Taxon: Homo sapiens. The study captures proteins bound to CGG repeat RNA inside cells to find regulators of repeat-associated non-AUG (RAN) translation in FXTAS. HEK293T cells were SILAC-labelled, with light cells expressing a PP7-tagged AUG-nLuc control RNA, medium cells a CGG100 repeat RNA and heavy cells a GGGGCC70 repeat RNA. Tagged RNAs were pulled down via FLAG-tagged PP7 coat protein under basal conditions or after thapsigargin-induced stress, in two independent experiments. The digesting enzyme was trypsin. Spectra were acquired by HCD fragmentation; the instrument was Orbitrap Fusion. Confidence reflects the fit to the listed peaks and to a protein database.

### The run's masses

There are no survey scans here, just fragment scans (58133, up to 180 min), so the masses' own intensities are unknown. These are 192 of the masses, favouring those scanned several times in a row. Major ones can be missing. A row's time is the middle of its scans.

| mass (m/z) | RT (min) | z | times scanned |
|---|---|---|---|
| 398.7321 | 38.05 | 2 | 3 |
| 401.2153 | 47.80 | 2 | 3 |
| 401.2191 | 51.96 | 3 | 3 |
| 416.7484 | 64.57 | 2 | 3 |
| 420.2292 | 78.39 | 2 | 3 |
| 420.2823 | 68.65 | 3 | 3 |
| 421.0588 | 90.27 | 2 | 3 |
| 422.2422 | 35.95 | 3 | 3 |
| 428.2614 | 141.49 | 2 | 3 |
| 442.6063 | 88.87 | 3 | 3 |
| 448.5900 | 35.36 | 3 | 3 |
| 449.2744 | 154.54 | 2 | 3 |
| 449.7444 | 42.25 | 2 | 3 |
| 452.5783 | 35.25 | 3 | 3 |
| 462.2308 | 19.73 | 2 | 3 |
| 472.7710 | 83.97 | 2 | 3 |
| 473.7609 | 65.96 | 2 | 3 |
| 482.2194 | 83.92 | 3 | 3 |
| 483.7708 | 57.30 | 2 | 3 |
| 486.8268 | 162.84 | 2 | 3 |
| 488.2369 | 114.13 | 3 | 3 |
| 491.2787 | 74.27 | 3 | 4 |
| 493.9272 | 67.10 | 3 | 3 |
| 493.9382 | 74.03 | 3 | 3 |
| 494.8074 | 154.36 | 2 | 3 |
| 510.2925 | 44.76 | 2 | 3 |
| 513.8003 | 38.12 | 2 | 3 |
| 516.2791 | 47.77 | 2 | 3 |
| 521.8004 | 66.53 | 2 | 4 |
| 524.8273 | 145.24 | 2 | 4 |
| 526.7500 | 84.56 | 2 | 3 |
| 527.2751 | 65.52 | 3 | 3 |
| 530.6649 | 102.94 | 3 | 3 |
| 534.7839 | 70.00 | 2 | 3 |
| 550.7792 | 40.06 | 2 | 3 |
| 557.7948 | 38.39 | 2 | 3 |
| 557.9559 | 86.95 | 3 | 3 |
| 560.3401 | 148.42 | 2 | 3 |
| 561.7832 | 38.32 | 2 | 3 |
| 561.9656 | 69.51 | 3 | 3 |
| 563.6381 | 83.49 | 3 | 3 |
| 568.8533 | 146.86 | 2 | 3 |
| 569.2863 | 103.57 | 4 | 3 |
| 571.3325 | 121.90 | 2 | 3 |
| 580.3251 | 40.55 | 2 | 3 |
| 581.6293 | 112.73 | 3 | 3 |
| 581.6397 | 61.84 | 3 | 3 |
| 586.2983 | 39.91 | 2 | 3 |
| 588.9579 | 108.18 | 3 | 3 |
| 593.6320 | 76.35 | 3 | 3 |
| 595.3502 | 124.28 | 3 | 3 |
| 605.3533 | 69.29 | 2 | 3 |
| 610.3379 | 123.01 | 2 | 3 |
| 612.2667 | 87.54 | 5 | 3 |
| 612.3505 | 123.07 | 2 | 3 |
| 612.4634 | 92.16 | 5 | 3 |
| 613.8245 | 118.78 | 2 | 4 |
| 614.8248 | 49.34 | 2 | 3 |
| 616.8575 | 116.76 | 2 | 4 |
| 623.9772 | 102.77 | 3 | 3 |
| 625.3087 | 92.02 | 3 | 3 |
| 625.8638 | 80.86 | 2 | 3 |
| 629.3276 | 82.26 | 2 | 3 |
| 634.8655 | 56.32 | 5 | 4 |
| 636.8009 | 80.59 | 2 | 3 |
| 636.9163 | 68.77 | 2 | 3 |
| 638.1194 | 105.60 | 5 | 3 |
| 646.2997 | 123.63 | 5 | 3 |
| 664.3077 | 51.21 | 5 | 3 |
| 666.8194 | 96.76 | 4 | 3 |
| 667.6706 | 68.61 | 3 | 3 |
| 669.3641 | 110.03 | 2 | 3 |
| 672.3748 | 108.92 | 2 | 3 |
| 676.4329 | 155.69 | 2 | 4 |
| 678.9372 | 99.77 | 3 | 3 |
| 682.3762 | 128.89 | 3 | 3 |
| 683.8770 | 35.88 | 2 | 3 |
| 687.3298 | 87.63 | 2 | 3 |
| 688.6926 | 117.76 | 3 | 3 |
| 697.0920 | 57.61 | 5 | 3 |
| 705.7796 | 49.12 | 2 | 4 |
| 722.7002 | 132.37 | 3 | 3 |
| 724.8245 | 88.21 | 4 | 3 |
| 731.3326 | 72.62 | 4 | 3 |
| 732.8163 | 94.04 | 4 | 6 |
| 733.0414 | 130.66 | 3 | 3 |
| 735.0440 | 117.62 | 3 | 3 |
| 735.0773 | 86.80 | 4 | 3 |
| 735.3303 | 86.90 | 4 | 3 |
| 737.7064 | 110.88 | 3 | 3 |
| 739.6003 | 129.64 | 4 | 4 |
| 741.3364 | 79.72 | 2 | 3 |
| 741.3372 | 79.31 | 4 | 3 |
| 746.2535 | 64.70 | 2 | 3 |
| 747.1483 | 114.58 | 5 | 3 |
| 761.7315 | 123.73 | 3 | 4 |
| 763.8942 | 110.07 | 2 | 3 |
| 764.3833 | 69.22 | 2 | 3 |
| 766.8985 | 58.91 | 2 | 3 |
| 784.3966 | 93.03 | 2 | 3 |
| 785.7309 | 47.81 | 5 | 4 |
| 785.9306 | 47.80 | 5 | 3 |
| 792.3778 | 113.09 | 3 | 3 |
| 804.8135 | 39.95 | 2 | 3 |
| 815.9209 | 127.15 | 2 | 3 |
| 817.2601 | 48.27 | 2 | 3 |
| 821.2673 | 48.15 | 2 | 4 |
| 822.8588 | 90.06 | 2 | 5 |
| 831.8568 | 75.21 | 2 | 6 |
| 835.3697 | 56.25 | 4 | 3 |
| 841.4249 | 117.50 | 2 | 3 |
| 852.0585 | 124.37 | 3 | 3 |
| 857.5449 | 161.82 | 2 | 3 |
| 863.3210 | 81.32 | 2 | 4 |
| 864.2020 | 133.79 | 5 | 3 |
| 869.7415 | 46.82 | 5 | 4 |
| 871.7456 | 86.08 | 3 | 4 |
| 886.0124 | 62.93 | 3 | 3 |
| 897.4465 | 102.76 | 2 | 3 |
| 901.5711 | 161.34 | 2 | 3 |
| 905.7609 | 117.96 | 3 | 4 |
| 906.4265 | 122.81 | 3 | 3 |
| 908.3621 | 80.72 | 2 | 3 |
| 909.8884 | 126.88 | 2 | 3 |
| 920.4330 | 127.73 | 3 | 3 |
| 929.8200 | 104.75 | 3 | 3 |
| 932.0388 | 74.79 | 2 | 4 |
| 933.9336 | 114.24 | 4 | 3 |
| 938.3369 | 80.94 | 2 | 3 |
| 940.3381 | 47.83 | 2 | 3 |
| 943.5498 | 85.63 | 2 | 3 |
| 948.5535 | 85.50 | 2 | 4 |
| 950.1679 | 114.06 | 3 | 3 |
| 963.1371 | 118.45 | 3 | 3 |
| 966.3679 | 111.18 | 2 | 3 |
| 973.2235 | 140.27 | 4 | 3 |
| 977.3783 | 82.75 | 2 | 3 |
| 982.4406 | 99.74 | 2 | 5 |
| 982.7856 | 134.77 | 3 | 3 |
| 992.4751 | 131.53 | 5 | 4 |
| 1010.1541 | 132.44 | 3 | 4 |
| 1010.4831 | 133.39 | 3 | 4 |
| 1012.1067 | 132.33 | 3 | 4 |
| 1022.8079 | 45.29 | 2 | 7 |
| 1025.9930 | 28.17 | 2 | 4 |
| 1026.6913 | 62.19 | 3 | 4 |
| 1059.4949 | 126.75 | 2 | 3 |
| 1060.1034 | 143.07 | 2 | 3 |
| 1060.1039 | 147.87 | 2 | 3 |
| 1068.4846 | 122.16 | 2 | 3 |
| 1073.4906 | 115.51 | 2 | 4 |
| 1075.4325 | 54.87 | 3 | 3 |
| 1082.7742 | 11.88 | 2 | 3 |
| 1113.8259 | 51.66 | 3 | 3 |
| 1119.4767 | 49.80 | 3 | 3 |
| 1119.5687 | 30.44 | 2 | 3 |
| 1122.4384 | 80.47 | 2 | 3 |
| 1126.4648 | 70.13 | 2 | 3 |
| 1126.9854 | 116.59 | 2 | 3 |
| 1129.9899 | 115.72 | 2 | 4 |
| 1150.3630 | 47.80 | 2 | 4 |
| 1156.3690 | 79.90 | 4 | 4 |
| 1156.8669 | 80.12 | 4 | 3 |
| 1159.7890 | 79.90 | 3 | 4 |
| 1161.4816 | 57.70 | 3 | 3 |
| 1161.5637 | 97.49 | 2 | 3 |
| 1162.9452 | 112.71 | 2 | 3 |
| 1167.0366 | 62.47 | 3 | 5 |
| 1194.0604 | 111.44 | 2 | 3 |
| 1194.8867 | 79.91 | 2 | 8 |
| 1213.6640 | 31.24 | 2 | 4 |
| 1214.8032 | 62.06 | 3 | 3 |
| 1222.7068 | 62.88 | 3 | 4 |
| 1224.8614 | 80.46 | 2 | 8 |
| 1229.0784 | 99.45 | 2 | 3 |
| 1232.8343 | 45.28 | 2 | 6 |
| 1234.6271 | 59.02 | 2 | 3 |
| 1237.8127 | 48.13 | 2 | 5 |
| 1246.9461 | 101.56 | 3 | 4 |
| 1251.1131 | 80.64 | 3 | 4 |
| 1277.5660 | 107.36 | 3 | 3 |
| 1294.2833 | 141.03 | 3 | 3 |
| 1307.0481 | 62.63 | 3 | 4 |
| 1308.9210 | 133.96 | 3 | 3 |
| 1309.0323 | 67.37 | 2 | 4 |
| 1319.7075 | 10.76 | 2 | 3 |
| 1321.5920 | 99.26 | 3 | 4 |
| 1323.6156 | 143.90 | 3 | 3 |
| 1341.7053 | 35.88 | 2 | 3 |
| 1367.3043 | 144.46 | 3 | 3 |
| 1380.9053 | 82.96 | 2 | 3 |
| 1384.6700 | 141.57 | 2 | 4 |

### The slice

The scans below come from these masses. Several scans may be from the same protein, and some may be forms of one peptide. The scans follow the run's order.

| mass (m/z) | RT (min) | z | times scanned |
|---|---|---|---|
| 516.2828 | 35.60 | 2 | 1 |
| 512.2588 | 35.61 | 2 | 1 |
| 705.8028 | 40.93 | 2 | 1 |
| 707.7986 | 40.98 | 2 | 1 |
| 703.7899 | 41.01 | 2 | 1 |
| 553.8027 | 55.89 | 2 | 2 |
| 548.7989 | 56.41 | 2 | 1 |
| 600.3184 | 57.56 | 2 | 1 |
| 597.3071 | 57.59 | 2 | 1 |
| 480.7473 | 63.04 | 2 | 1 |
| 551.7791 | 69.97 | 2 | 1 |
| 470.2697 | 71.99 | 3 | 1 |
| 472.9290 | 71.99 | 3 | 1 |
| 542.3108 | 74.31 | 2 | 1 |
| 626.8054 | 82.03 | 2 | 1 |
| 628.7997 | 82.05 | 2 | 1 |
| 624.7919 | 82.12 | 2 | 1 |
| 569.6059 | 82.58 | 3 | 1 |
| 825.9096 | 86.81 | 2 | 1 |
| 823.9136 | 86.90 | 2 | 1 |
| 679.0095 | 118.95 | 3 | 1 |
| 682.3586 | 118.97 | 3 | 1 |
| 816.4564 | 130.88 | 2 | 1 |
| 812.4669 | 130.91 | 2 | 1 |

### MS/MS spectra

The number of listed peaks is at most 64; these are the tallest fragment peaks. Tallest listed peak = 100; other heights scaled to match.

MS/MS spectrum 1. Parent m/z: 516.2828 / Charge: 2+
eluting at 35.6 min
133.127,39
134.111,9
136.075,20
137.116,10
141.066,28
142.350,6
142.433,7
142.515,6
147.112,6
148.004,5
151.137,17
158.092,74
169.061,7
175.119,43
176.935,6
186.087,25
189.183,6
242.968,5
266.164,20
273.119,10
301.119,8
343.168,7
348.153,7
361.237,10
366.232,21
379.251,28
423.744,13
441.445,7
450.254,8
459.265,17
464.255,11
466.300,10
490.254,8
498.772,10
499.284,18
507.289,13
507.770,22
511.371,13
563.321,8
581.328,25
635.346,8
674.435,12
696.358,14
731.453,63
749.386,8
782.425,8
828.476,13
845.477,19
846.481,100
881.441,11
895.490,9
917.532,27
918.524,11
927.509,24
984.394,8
Peptide candidates:
1) NADGYK[+4.0251]LDK[+4.0251] | 0.99
What each peak is: y7 = 846.481; a2 = 158.092; y6 = 731.453; y1-H2O = 133.127; y3 = 379.251; y8 = 917.532; b2 = 186.087; precursor-NH3²⁺ = 507.770; y6²⁺ = 366.232; Imm-Y = 136.075; y2 = 266.164; y8²⁺ = 459.265; y1 = 151.137; y7²⁺ = 423.744; precursor-H2O²⁺ = 507.289; y7-H2O = 828.476; y4 = 511.371; y5 = 674.435; b8 = 881.441; y3-H2O = 361.237; a3 = 273.119; int(GYK[+4.0251]L) = 466.300; y1-NH3 = 134.111; b7-NH3 = 749.386; y8-H2O²⁺ = 450.254; b3 = 301.119; b2-NH3 = 169.061

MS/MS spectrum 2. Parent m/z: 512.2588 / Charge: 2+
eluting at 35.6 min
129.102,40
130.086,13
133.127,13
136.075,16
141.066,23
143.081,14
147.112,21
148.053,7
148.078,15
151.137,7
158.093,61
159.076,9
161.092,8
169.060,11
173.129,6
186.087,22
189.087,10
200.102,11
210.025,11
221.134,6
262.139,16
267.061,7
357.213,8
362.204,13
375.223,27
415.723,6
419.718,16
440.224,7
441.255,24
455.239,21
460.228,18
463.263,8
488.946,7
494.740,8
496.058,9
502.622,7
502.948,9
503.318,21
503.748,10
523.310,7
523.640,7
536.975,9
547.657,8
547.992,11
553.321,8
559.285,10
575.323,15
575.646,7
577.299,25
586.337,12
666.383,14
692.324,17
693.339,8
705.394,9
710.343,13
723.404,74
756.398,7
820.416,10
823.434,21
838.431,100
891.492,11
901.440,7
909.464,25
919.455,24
Compared with scan 1, this peptide measures about 8.05 Da lighter. Shared peaks include that scan's b2. Moved by the same mass, divided by the ion's charge: scan 1's y4 to 503.318, y5 to 666.383, y6 to 723.404, y6²⁺ to 362.204, y7 to 838.431.
Peptide candidates:
1) NADGYKLDK | 0.99
What each peak is: y7 = 838.431; y6 = 723.404; a2 = 158.093; y1-H2O = 129.102; y3 = 375.223; y8 = 909.464; b2 = 186.087; y4 = 503.318; y8²⁺ = 455.239; y1 = 147.112; y7²⁺ = 419.718; y2 = 262.139; Imm-Y = 136.075; y5 = 666.383; y6²⁺ = 362.204; y1-NH3 = 130.086; b2-NH3 = 169.060; y7-H2O = 820.416; precursor-NH3²⁺ = 503.748; y6-H2O = 705.394; y3-H2O = 357.213

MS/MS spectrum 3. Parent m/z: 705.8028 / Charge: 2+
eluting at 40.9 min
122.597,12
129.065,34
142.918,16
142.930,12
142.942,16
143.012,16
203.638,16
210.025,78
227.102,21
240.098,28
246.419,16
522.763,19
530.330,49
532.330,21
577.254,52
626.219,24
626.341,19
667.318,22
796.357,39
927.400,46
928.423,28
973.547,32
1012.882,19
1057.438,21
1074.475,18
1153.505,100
Peptide candidates:
1) EQPEMEDANSEK[+4.0251] | 0.90
What each peak is: y10 = 1153.505; y10²⁺ = 577.254; y8 = 927.400; y7 = 796.357; b2-H2O = 240.098; y6 = 667.318

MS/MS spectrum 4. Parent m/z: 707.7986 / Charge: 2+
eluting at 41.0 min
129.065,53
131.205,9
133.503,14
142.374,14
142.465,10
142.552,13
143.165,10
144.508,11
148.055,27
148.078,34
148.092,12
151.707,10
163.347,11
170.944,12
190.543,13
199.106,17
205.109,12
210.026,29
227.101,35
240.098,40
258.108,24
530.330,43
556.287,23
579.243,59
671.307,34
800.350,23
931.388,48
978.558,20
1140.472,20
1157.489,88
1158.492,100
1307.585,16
Relative to scan 3, the neutral mass is about 3.99 Da heavier. Moved by the same mass, divided by the ion's charge: scan 3's y6 to 671.307, y7 to 800.350, y8 to 931.388, y10 to 1157.489, y10²⁺ to 579.243.
Peptide candidates:
1) EQPEMEDANSEK[+8.0142] | 0.90
What each peak is: y10 iso1 = 1158.492; y10 = 1157.489; y10²⁺ = 579.243; y8 = 931.388; b2-H2O = 240.098; int(PE) = 227.101; y6 = 671.307; b2 = 258.108; y5 = 556.287; y7 = 800.350; int(PE-CO) = 199.106

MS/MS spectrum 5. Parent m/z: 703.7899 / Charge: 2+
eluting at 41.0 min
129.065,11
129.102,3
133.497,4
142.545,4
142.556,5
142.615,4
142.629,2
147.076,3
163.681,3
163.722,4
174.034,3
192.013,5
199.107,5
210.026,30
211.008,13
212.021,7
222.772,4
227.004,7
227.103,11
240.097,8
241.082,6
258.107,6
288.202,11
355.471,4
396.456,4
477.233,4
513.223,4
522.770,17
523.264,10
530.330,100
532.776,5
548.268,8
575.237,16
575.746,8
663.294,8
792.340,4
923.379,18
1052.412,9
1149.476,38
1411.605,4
Compared with scan 3, this peptide measures about 4.03 Da lighter. Moved by the same mass, divided by the ion's charge: scan 3's y6 to 663.294, y7 to 792.340, y8 to 923.379, y10 to 1149.476, y10²⁺ to 575.237.
Peptide candidates:
1) EQPEMEDANSEK | 0.99
What each peak is: y10 = 1149.476; y8 = 923.379; y10²⁺ = 575.237; y9 = 1052.412; b2-H2O = 240.097; y6 = 663.294; y5 = 548.268; b2-NH3 = 241.082; b2 = 258.107; y7 = 792.340; y4 = 477.233; y1-H2O = 129.102

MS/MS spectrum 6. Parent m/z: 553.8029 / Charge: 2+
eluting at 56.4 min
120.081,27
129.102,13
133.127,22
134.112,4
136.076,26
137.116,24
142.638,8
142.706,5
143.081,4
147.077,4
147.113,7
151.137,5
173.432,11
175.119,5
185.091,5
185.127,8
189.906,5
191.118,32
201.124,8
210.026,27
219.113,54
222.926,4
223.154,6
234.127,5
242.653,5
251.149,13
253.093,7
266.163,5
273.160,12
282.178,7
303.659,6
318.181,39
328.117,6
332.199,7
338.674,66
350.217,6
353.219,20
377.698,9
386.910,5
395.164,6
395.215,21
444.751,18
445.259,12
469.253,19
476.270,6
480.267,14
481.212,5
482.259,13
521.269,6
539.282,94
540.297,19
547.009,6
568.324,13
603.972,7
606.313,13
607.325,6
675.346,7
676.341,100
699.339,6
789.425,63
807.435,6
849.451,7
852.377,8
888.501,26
Peptide candidates:
1) FAVLHGEAPR[+10.0083] | 0.99
What each peak is: y6 = 676.341; y5 = 539.282; y6²⁺ = 338.674; y7 = 789.425; b2 = 219.113; b3 = 318.181; a2 = 191.118; Imm-F = 120.081; y8 = 888.501; y7²⁺ = 395.215; y3 = 353.219; y8²⁺ = 444.751; y9²⁺ = 480.267; int(LH) = 251.149; b5 = 568.324; y4 = 482.259; b7²⁺ = 377.698; y1 = 185.127; y2 = 282.178; int(VLH) = 350.217; int(LH-CO) = 223.154; y5-H2O = 521.269; int(HGEA) = 395.164

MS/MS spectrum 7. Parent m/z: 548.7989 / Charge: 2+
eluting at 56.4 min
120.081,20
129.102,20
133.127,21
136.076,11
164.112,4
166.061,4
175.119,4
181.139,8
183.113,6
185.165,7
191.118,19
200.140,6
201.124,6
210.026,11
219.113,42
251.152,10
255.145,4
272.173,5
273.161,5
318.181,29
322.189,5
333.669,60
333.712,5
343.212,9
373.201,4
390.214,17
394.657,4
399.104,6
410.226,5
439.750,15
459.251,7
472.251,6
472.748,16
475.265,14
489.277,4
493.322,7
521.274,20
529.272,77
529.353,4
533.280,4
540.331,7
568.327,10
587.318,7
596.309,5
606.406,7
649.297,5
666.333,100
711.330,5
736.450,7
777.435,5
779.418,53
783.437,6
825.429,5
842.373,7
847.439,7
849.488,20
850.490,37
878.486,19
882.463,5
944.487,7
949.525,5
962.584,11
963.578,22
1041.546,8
Relative to scan 6, this peptide measures about 10.01 Da lighter. The peaks in common include scan 6's b2, b3 and b5. Shifted by that mass: that scan's y1 to 175.119, y2 to 272.173, y3 to 343.212, y4 to 472.251, y5 to 529.272.
Peptide candidates:
1) FAVLHGEAPR | 0.99
What each peak is: y6 = 666.333; y5 = 529.272; y6²⁺ = 333.669; y7 = 779.418; b2 = 219.113; b3 = 318.181; Imm-F = 120.081; y8 = 878.486; a2 = 191.118; y7²⁺ = 390.214; y8²⁺ = 439.750; y9²⁺ = 475.265; int(LH) = 251.152; b5 = 568.327; y3 = 343.212; a5 = 540.331; y4 = 472.251; y2 = 272.173; y6-NH3 = 649.297; y9 = 949.525; b8 = 825.429; y1 = 175.119; y2-NH3 = 255.145

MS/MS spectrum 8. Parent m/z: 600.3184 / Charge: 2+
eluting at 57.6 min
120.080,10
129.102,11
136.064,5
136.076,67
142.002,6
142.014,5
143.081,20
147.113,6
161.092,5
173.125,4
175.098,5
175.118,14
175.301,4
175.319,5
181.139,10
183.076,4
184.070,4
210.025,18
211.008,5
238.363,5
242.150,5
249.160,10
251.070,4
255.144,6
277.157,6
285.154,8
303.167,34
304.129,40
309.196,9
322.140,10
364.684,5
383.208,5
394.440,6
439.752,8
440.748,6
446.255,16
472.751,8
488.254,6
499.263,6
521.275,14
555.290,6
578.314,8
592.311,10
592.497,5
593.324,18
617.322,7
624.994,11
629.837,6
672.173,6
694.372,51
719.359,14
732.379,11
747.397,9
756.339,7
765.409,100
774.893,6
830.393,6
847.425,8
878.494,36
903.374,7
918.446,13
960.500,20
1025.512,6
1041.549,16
Peptide candidates:
1) GTYLATFHQR[+6.0201] | 0.99
What each peak is: y6 = 765.409; Imm-Y = 136.076; y5 = 694.372; b3-H2O = 304.129; y7 = 878.494; y4 = 593.324; y8 = 1041.549; y3 = 446.255; y1 = 181.139; b3 = 322.140; Imm-F = 120.080; y2 = 309.196; y6-H2O = 747.397; y7²⁺ = 439.752; b5-H2O = 488.254; y6²⁺ = 383.208

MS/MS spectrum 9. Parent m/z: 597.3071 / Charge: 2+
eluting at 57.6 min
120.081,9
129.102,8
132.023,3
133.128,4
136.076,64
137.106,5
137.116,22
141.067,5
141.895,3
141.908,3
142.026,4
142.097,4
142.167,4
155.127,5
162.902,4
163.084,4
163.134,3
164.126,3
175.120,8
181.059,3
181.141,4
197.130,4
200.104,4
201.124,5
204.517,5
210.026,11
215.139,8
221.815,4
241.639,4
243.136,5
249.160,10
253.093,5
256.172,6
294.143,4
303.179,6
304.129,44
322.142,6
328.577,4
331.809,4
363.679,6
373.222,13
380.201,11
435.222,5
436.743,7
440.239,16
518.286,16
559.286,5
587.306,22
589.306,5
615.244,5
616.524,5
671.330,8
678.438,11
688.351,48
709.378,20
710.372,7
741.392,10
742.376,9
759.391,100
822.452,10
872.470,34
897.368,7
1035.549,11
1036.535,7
Relative to scan 8, this peptide measures about 6.02 Da lighter. Recurring here: that scan's b3. Moved by the same mass: scan 8's y1 to 175.120, y2 to 303.179, y3 to 440.239, y4 to 587.306, y5 to 688.351.
Peptide candidates:
1) GTYLATFHQR | 0.99
What each peak is: y6 = 759.391; Imm-Y = 136.076; y5 = 688.351; b3-H2O = 304.129; y7 = 872.470; y4 = 587.306; y3 = 440.239; y6²⁺ = 380.201; y8 = 1035.549; y6-H2O = 741.392; y6-NH3 = 742.376; Imm-F = 120.081; y5-NH3 = 671.330; y1 = 175.120; y7²⁺ = 436.743; b3 = 322.142; y2 = 303.179; b6-H2O = 589.306; b4 = 435.222; b2-H2O = 141.067; a3 = 294.143

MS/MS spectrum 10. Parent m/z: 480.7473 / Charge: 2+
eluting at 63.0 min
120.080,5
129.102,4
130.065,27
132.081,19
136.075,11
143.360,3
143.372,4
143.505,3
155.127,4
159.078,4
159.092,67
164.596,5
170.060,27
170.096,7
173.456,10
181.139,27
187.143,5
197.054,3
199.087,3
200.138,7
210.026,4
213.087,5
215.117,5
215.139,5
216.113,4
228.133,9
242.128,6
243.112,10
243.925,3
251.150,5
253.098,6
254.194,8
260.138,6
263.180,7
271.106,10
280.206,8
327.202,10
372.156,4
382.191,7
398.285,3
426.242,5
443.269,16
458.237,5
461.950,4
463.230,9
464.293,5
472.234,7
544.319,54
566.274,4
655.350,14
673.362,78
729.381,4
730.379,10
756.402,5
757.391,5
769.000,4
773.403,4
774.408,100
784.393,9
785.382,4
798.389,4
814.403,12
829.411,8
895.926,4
Peptide candidates:
1) WTETYVR[+6.0201] | 0.99
What each peak is: y6 = 774.408; y5 = 673.362; Imm-W = 159.092; y4 = 544.319; y1 = 181.139; y3 = 443.269; y5-H2O = 655.350; Imm-Y = 136.075; y2 = 280.206; y2-NH3 = 263.180; precursor-NH3²⁺ = 472.234; a2 = 260.138; y6-H2O = 756.402; y3-NH3 = 426.242

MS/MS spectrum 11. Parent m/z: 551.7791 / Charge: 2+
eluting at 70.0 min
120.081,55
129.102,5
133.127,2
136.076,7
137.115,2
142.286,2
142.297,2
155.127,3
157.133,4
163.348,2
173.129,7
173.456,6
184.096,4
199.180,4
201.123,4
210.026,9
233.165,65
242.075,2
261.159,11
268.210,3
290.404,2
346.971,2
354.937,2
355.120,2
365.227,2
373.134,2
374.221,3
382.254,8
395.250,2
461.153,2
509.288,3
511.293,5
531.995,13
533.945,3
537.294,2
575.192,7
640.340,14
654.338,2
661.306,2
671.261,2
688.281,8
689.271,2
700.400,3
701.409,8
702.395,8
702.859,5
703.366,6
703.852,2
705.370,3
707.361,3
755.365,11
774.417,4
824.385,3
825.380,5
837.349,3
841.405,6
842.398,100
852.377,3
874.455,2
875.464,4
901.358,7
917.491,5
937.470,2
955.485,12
Peptide candidates:
1) FLSDEENLK[+8.0142] | 0.99
What each peak is: y7 = 842.398; a2 = 233.165; Imm-F = 120.081; y5 = 640.340; y8 = 955.485; y6 = 755.365; b2 = 261.159; y3 = 382.254; int(LS-CO) = 173.129; y4 = 511.293; y7-NH3 = 825.380; int(LS) = 201.123; y1 = 155.127; y7-H2O = 824.385; y2 = 268.210; int(SDEE) = 461.153; y1-H2O = 137.115; y3-NH3 = 365.227; int(EEN) = 373.134; y8-H2O = 937.470

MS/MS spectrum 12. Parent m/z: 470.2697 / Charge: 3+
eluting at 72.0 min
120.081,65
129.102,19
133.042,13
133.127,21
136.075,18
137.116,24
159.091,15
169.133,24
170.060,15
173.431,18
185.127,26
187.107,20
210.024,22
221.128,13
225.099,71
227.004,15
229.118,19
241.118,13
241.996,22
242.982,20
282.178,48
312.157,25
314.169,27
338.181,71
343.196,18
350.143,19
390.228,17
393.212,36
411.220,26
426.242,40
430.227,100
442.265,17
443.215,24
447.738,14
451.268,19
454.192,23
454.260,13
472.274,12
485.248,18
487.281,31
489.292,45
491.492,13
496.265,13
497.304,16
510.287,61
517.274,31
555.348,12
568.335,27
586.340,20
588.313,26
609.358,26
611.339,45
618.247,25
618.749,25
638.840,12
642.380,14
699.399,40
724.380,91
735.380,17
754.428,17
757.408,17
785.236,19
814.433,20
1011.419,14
Peptide candidates:
1) EK[+4.0251]QVPVDVVEMK[+4.0251] | 0.99
What each peak is: y6 = 724.380; y4 = 510.287; y2 = 282.178; b4 = 489.292; y3-H2O = 393.212; int(VDV) = 314.169; b5-H2O = 568.335; y3 = 411.220; y5 = 609.358; int(PVD) = 312.157; int(DVVE) = 443.215; y1-H2O = 133.127; b3-NH3²⁺ = 187.107; b5 = 586.340; b3 = 390.228; b4-NH3 = 472.274

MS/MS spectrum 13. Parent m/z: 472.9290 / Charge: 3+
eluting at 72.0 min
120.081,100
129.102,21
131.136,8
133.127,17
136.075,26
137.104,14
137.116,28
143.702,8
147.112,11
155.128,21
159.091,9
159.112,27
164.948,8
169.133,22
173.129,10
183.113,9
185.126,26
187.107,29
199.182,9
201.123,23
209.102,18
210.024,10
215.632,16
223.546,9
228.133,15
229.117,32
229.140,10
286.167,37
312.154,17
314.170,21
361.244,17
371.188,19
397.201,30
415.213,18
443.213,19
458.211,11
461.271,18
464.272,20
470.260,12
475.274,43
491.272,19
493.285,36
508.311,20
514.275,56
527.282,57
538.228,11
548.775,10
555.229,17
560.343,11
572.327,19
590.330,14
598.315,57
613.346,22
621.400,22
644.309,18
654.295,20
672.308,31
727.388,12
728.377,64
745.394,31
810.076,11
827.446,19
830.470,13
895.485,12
Peptide candidates:
1) EK[+8.0142]QVPVDVVEMK[+8.0142] | 0.99
What each peak is: y6 = 728.377; y4 = 514.275; b4-H2O = 475.274; y2 = 286.167; b4 = 493.285; y3-H2O = 397.201; y1-H2O = 137.116; y5 = 613.346; y1 = 155.128; int(VDV) = 314.170; int(DVVE) = 443.213; y7 = 827.446; b5-H2O = 572.327; y3 = 415.213; int(PVD) = 312.154; b5 = 590.330

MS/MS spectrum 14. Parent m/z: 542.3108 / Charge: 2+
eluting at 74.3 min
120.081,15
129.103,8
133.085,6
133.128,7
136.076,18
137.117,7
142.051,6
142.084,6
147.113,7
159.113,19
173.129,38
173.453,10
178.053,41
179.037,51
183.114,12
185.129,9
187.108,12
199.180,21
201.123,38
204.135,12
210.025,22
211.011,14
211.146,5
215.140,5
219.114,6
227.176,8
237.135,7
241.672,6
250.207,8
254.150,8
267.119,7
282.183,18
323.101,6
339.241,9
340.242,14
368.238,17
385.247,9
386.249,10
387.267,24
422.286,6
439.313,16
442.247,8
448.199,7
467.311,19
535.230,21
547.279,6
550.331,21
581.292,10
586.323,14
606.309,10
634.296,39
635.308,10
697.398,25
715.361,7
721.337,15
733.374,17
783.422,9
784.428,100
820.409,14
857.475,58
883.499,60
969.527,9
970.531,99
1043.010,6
Peptide candidates:
1) ISVSFYHVK[+4.0251] | 0.99
What each peak is: y6 = 784.428; y8 = 970.531; y7 = 883.499; b2 = 201.123; a2 = 173.129; y5 = 697.398; y3 = 387.267; int(SFYH) = 535.230; y4 = 550.331; int(SV-CO) = 159.113; b3-H2O = 282.183; Imm-Y = 136.076; Imm-F = 120.081; b2-H2O = 183.114; int(SV) = 187.108; y7²⁺ = 442.247; y2 = 250.207; int(HV) = 237.135; int(FYH) = 448.199; y1-H2O = 133.128

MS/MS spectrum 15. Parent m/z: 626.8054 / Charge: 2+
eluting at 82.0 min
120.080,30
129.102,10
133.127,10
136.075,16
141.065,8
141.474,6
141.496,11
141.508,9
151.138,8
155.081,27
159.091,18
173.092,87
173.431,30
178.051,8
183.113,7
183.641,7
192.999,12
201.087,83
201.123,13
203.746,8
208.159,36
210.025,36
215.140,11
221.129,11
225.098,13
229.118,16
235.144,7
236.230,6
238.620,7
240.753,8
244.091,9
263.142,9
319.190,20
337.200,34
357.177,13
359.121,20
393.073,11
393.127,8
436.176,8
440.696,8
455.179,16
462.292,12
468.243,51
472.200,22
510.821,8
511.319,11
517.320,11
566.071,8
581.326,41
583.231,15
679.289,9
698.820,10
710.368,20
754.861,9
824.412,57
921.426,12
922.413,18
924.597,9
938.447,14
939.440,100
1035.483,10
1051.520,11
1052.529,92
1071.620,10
Peptide candidates:
1) AELDNELMEGK[+4.0251] | 0.99
What each peak is: y8 = 939.440; y9 = 1052.529; a2 = 173.092; b2 = 201.087; y7 = 824.412; y4 = 468.243; y5 = 581.326; y2 = 208.159; y3 = 337.200; int(ELDN) = 472.200; int(DNE) = 359.121; y3-H2O = 319.190; y6 = 710.368; y8-NH3 = 922.413; int(LD) = 229.118; int(LD-CO) = 201.123; int(NEL) = 357.177; y8-H2O = 921.426; y1-H2O = 133.127; int(NE) = 244.091; y1 = 151.138

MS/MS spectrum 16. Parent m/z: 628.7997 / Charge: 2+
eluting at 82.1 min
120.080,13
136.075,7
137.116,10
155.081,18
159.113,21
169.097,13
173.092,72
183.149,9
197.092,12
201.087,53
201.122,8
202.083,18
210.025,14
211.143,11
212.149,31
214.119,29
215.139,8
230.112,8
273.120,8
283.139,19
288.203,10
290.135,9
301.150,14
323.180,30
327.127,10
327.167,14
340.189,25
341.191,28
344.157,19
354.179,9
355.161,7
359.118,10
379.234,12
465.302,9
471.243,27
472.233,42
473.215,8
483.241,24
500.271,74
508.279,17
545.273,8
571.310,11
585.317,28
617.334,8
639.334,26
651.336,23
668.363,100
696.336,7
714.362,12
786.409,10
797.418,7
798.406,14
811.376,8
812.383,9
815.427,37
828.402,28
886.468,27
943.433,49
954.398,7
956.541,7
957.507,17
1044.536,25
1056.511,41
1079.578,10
Against scan 15, the neutral mass is about 3.99 Da heavier. Recurring here: scan 15's b2. Moved by the same mass: scan 15's y2 to 212.149, y3 to 341.191, y4 to 472.233, y5 to 585.317, y6 to 714.362.
Peptide candidates:
1) AELDNELMEGK[+8.0142] | 0.99
What each peak is: a2 = 173.092; b2 = 201.087; y8 = 943.433; y4 = 472.233; y9 = 1056.511; y2 = 212.149; y3-H2O = 323.180; y5 = 585.317; y3 = 341.191; y7 = 828.402; y6 = 714.362; y1-H2O = 137.116; int(DNE) = 359.118; y7-NH3 iso1 = 812.383; y7-NH3 = 811.376

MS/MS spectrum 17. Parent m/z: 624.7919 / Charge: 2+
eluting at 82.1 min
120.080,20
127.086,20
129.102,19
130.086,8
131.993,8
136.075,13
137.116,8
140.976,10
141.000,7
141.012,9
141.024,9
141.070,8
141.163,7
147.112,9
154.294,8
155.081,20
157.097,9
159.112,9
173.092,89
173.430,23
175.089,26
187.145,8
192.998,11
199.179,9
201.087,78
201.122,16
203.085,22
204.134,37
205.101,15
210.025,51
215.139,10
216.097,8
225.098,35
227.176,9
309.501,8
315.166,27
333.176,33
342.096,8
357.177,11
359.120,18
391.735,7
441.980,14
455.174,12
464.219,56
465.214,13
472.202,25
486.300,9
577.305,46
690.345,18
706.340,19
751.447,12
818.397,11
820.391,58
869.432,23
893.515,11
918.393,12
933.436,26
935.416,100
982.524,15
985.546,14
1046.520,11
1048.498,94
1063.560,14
Against scan 15, this peptide measures about 4.03 Da lighter. Shared peaks include that scan's b2. Shifted by that mass: scan 15's y1 to 147.112, y2 to 204.134, y3 to 333.176, y4 to 464.219, y5 to 577.305.
Peptide candidates:
1) AELDNELMEGK | 0.99
What each peak is: y8 = 935.416; y9 = 1048.498; a2 = 173.092; b2 = 201.087; y7 = 820.391; y4 = 464.219; y5 = 577.305; y2 = 204.134; y3 = 333.176; y3-H2O = 315.166; int(ELDN) = 472.202; y6 = 706.340; y1-H2O = 129.102; int(DNE) = 359.120; y8-NH3 = 918.393; int(NEL) = 357.177; y1 = 147.112; y1-NH3 = 130.086

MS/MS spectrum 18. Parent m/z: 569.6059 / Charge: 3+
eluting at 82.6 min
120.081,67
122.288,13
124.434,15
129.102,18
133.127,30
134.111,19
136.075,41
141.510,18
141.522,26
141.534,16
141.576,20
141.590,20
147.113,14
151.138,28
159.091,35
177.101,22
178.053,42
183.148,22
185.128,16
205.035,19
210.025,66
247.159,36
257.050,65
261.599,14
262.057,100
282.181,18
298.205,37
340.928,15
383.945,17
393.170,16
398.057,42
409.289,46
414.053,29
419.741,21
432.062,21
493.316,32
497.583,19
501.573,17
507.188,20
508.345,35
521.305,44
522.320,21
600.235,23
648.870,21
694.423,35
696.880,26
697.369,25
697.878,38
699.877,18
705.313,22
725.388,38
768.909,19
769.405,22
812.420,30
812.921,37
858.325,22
Peptide candidates:
1) GFHC[+57.0215]ESSAHWPIFK[+4.0251] | 0.60
What each peak is: Imm-F = 120.081; y2 = 298.205; y5 = 694.423; Imm-W = 159.091; y4 = 508.345; y1-H2O = 133.127; y1 = 151.138; b10²⁺ = 600.235; a2 = 177.101; b8-H2O = 858.325; b12²⁺ = 705.313; y1-NH3 = 134.111; y12³⁺ = 501.573

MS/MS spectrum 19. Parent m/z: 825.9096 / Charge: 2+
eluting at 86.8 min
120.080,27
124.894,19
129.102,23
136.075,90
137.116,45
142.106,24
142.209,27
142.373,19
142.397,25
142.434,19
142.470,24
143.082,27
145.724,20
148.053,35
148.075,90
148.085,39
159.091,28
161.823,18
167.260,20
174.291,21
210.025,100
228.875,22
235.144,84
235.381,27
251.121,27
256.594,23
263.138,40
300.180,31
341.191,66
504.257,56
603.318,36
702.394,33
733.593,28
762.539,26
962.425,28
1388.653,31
Peptide candidates:
1) VYETDNNIVVYK[+8.0142]GE | 0.85
What each peak is: Imm-Y = 136.075; a2 = 235.144; y3 = 341.191; y4 = 504.257; b2 = 263.138; y5 = 603.318; y6 = 702.394; y12 = 1388.653

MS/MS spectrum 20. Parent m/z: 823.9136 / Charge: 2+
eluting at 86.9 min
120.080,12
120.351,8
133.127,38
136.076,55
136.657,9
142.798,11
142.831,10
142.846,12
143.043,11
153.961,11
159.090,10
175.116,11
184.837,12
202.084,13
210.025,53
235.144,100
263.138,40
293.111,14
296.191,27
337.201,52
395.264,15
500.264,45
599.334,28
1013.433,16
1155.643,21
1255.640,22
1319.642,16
Against scan 19, the neutral mass is about 3.99 Da lighter. Recurring here: that scan's b2. Moved by the same mass: that scan's y3 to 337.201, y4 to 500.264, y5 to 599.334.
Peptide candidates:
1) VYETDNNIVVYK[+4.0251]GE | 0.90
What each peak is: a2 = 235.144; Imm-Y = 136.076; y3 = 337.201; y4 = 500.264; b2 = 263.138; y5 = 599.334; int(YK[+4.0251]) = 296.191; y11 = 1255.640; int(YE) = 293.111

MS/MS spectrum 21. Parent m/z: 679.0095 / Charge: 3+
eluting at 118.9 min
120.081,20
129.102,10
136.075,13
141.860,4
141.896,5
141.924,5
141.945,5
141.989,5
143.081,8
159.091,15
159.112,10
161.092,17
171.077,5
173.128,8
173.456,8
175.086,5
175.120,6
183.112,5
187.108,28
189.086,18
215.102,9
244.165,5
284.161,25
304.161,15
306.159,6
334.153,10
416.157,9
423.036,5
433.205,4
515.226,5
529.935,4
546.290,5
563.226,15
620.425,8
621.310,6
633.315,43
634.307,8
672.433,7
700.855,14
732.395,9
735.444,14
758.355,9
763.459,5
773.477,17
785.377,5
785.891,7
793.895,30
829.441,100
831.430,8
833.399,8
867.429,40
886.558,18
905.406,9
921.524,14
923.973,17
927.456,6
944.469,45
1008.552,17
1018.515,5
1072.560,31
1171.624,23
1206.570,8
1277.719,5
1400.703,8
Peptide candidates:
1) TSIFWNDVKDPVSIEER | 0.99
What each peak is: y7 = 829.441; y8 = 944.469; y5 = 633.315; y14²⁺ = 867.429; y9 = 1072.560; y13²⁺ = 793.895; int(VS) = 187.108; b3-H2O = 284.161; y10 = 1171.624; Imm-F = 120.081; b2 = 189.086; a2 = 161.092; y15²⁺ = 923.973; int(FWND) = 563.226; y2 = 304.161; Imm-W = 159.091; y12²⁺ = 700.855; int(FW) = 334.153; int(VS-CO) = 159.112; y6 = 732.395; int(WND) = 416.157; int(DV) = 215.102; y12 = 1400.703; b10 = 1206.570; int(FW-CO) = 306.159; y1 = 175.120; y4 = 546.290; int(WNDV) = 515.226; y13-NH3²⁺ = 785.377; b2-H2O = 171.077; y3 = 433.205

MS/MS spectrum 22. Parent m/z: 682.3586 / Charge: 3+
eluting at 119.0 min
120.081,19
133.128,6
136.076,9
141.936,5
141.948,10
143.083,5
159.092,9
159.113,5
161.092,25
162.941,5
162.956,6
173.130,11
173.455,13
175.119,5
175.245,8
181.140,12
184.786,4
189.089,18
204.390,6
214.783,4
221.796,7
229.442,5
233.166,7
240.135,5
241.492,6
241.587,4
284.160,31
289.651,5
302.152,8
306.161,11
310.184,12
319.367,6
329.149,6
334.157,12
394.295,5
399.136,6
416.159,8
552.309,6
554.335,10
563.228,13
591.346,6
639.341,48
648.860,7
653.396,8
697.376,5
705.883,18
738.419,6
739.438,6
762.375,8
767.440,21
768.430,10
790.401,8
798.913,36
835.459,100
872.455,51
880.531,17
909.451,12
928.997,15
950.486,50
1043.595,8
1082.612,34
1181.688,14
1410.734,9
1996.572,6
Compared with scan 21, the neutral mass is about 10.05 Da heavier. Recurring here: that scan's b2. Shifted by that mass, divided by the ion's charge: that scan's y9 to 1082.612, y10 to 1181.688, y12 to 1410.734, y12²⁺ to 705.883, y13²⁺ to 798.913.
Peptide candidates:
1) TSIFWNDVK[+4.0251]DPVSIEER[+6.0201] | 0.99
What each peak is: y7 = 835.459; y14²⁺ = 872.455; y8 = 950.486; y5 = 639.341; y13²⁺ = 798.913; y9 = 1082.612; b3-H2O = 284.160; a2 = 161.092; Imm-F = 120.081; y12²⁺ = 705.883; b2 = 189.089; y15²⁺ = 928.997; y10 = 1181.688; int(FWND) = 563.228; int(FW) = 334.157; y1 = 181.140; y2 = 310.184; int(FW-CO) = 306.161; y12 = 1410.734; Imm-W = 159.092; y13-NH3²⁺ = 790.401; int(WND) = 416.159; y11²⁺ = 648.860; y6 = 738.419; int(NDV) = 329.149; y4 = 552.309; y10²⁺ = 591.346; y12-NH3²⁺ = 697.376

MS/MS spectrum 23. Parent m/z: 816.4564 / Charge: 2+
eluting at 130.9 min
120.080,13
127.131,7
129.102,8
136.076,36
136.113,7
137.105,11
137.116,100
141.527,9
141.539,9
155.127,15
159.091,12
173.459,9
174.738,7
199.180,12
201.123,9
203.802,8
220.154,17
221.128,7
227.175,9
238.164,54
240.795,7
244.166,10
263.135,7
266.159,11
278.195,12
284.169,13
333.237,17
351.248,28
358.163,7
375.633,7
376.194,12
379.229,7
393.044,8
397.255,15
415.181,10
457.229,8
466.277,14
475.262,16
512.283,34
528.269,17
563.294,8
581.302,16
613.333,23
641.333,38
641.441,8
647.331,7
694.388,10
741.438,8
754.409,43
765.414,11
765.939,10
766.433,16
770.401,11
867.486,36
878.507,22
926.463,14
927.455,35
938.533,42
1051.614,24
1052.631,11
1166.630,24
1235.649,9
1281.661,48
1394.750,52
Peptide candidates:
1) TK[+8.0142]LDDLALLEDLEK[+8.0142] | 0.99
What each peak is: y1-H2O = 137.116; b2 = 238.164; y12 = 1394.750; y11 = 1281.661; y6 = 754.409; y8 = 938.533; y5 = 641.333; y7 = 867.486; y4 = 512.283; b3 = 351.248; y10 = 1166.630; y9 = 1051.614; b8 = 878.507; b2-H2O = 220.154; b3-H2O = 333.237; b5 = 581.302; y3 = 397.255; y1 = 155.127; b4 = 466.277; y2 = 284.169; int(LL-CO) = 199.180; b7 = 765.414; y2-H2O = 266.159; y13²⁺ = 765.939; b6 = 694.388; int(DDLA) = 415.181; int(LL) = 227.175; b11 = 1235.649; int(LDDL) = 457.229; b5-H2O = 563.294; int(LED) = 358.163

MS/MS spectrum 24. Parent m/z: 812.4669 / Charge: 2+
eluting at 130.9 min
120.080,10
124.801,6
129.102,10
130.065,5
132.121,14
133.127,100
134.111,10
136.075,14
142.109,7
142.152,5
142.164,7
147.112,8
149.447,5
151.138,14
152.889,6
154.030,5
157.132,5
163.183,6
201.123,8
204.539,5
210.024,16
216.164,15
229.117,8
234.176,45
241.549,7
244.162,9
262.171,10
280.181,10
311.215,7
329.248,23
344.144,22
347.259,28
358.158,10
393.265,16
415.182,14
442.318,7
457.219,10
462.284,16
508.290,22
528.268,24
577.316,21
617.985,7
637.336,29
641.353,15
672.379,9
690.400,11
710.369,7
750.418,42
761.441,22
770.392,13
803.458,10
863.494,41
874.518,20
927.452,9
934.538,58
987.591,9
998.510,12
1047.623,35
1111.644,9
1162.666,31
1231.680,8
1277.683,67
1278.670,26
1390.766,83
Peptide candidates:
1) TK[+4.0251]LDDLALLEDLEK[+4.0251] | 0.99
What each peak is: y1-H2O = 133.127; y12 = 1390.766; y11 = 1277.683; y8 = 934.538; b2 = 234.176; y6 = 750.418; y7 = 863.494; y9 = 1047.623; y10 = 1162.666; y5 = 637.336; b3 = 347.259; b3-H2O = 329.248; b7 = 761.441; int(LDD) = 344.144; y4 = 508.290; b5 = 577.316; b8 = 874.518; y3 = 393.265; b4 = 462.284; b2-H2O = 216.164; int(DDLA) = 415.182; y1 = 151.138; b6 = 690.400; y2 = 280.181; y1-NH3 = 134.111; y2-H2O = 262.171; precursor-H2O²⁺ = 803.458; int(LED) = 358.158; b6-H2O = 672.379; b9 = 987.591; b11 = 1231.680; int(LD) = 229.117; int(LD-CO) = 201.123

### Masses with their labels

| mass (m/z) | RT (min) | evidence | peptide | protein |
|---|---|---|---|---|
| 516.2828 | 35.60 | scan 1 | NADGYK[+4.0251]LDK[+4.0251] | EIF3B |
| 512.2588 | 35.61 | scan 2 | NADGYKLDK | EIF3B |
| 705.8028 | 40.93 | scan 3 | EQPEMEDANSEK[+4.0251] | PRP4K |
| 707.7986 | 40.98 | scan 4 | EQPEMEDANSEK[+8.0142] | PRP4K |
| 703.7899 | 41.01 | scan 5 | EQPEMEDANSEK | PRP4K |
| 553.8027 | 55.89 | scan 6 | FAVLHGEAPR[+10.0083] | EIF3B |
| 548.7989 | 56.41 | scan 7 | FAVLHGEAPR | EIF3B |
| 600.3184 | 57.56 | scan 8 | GTYLATFHQR[+6.0201] | EIF3B |
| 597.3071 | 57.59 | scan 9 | GTYLATFHQR | EIF3B |
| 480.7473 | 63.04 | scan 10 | WTETYVR[+6.0201] | EIF3B |
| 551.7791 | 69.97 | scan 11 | FLSDEENLK[+8.0142] | PTS |
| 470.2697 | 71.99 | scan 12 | EK[+4.0251]QVPVDVVEMK[+4.0251] | EIF3B |
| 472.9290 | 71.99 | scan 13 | EK[+8.0142]QVPVDVVEMK[+8.0142] | EIF3B |
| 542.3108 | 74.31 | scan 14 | ISVSFYHVK[+4.0251] | EIF3B |
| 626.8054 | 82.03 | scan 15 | AELDNELMEGK[+4.0251] | PRP4K |
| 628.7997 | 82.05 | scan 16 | AELDNELMEGK[+8.0142] | PRP4K |
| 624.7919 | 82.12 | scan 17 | AELDNELMEGK | PRP4K |
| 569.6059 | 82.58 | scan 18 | GFHC[+57.0215]ESSAHWPIFK[+4.0251] (uncertain) | EIF3B, if the peptide is right |
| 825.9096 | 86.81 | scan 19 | VYETDNNIVVYK[+8.0142]GE | PTS |
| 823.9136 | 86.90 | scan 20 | VYETDNNIVVYK[+4.0251]GE | PTS |
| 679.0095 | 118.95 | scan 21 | TSIFWNDVKDPVSIEER | EIF3B |
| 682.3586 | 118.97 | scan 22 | TSIFWNDVK[+4.0251]DPVSIEER[+6.0201] | EIF3B |
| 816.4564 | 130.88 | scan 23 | TK[+8.0142]LDDLALLEDLEK[+8.0142] | PRP4K |
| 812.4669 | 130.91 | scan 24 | TK[+4.0251]LDDLALLEDLEK[+4.0251] | PRP4K |

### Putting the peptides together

- Scans 1, 2, 6, 7, 8, 9, 10, 12, 13, 14, 21 and 22: 7 peptides of Eukaryotic translation initiation factor 3 subunit B (EIF3B, P55884). These scans cover residues 249-257, 316-332, 335-341, 346-355, 551-562 and 577-595 of its 814 residues. Scan 18 may belong here too.
- Scans 3, 4, 5, 15, 16, 17, 23 and 24: 3 peptides of Serine/threonine-protein kinase PRP4 homolog (PRP4K, Q13523). These scans cover residues 11-22, 98-111 and 118-128 of its 1007 residues.
- Scans 11, 19 and 20: 2 peptides of 6-pyruvoyl tetrahydrobiopterin synthase (PTS, Q03393). These scans cover residues 30-38 and 132-145 of its 145 residues.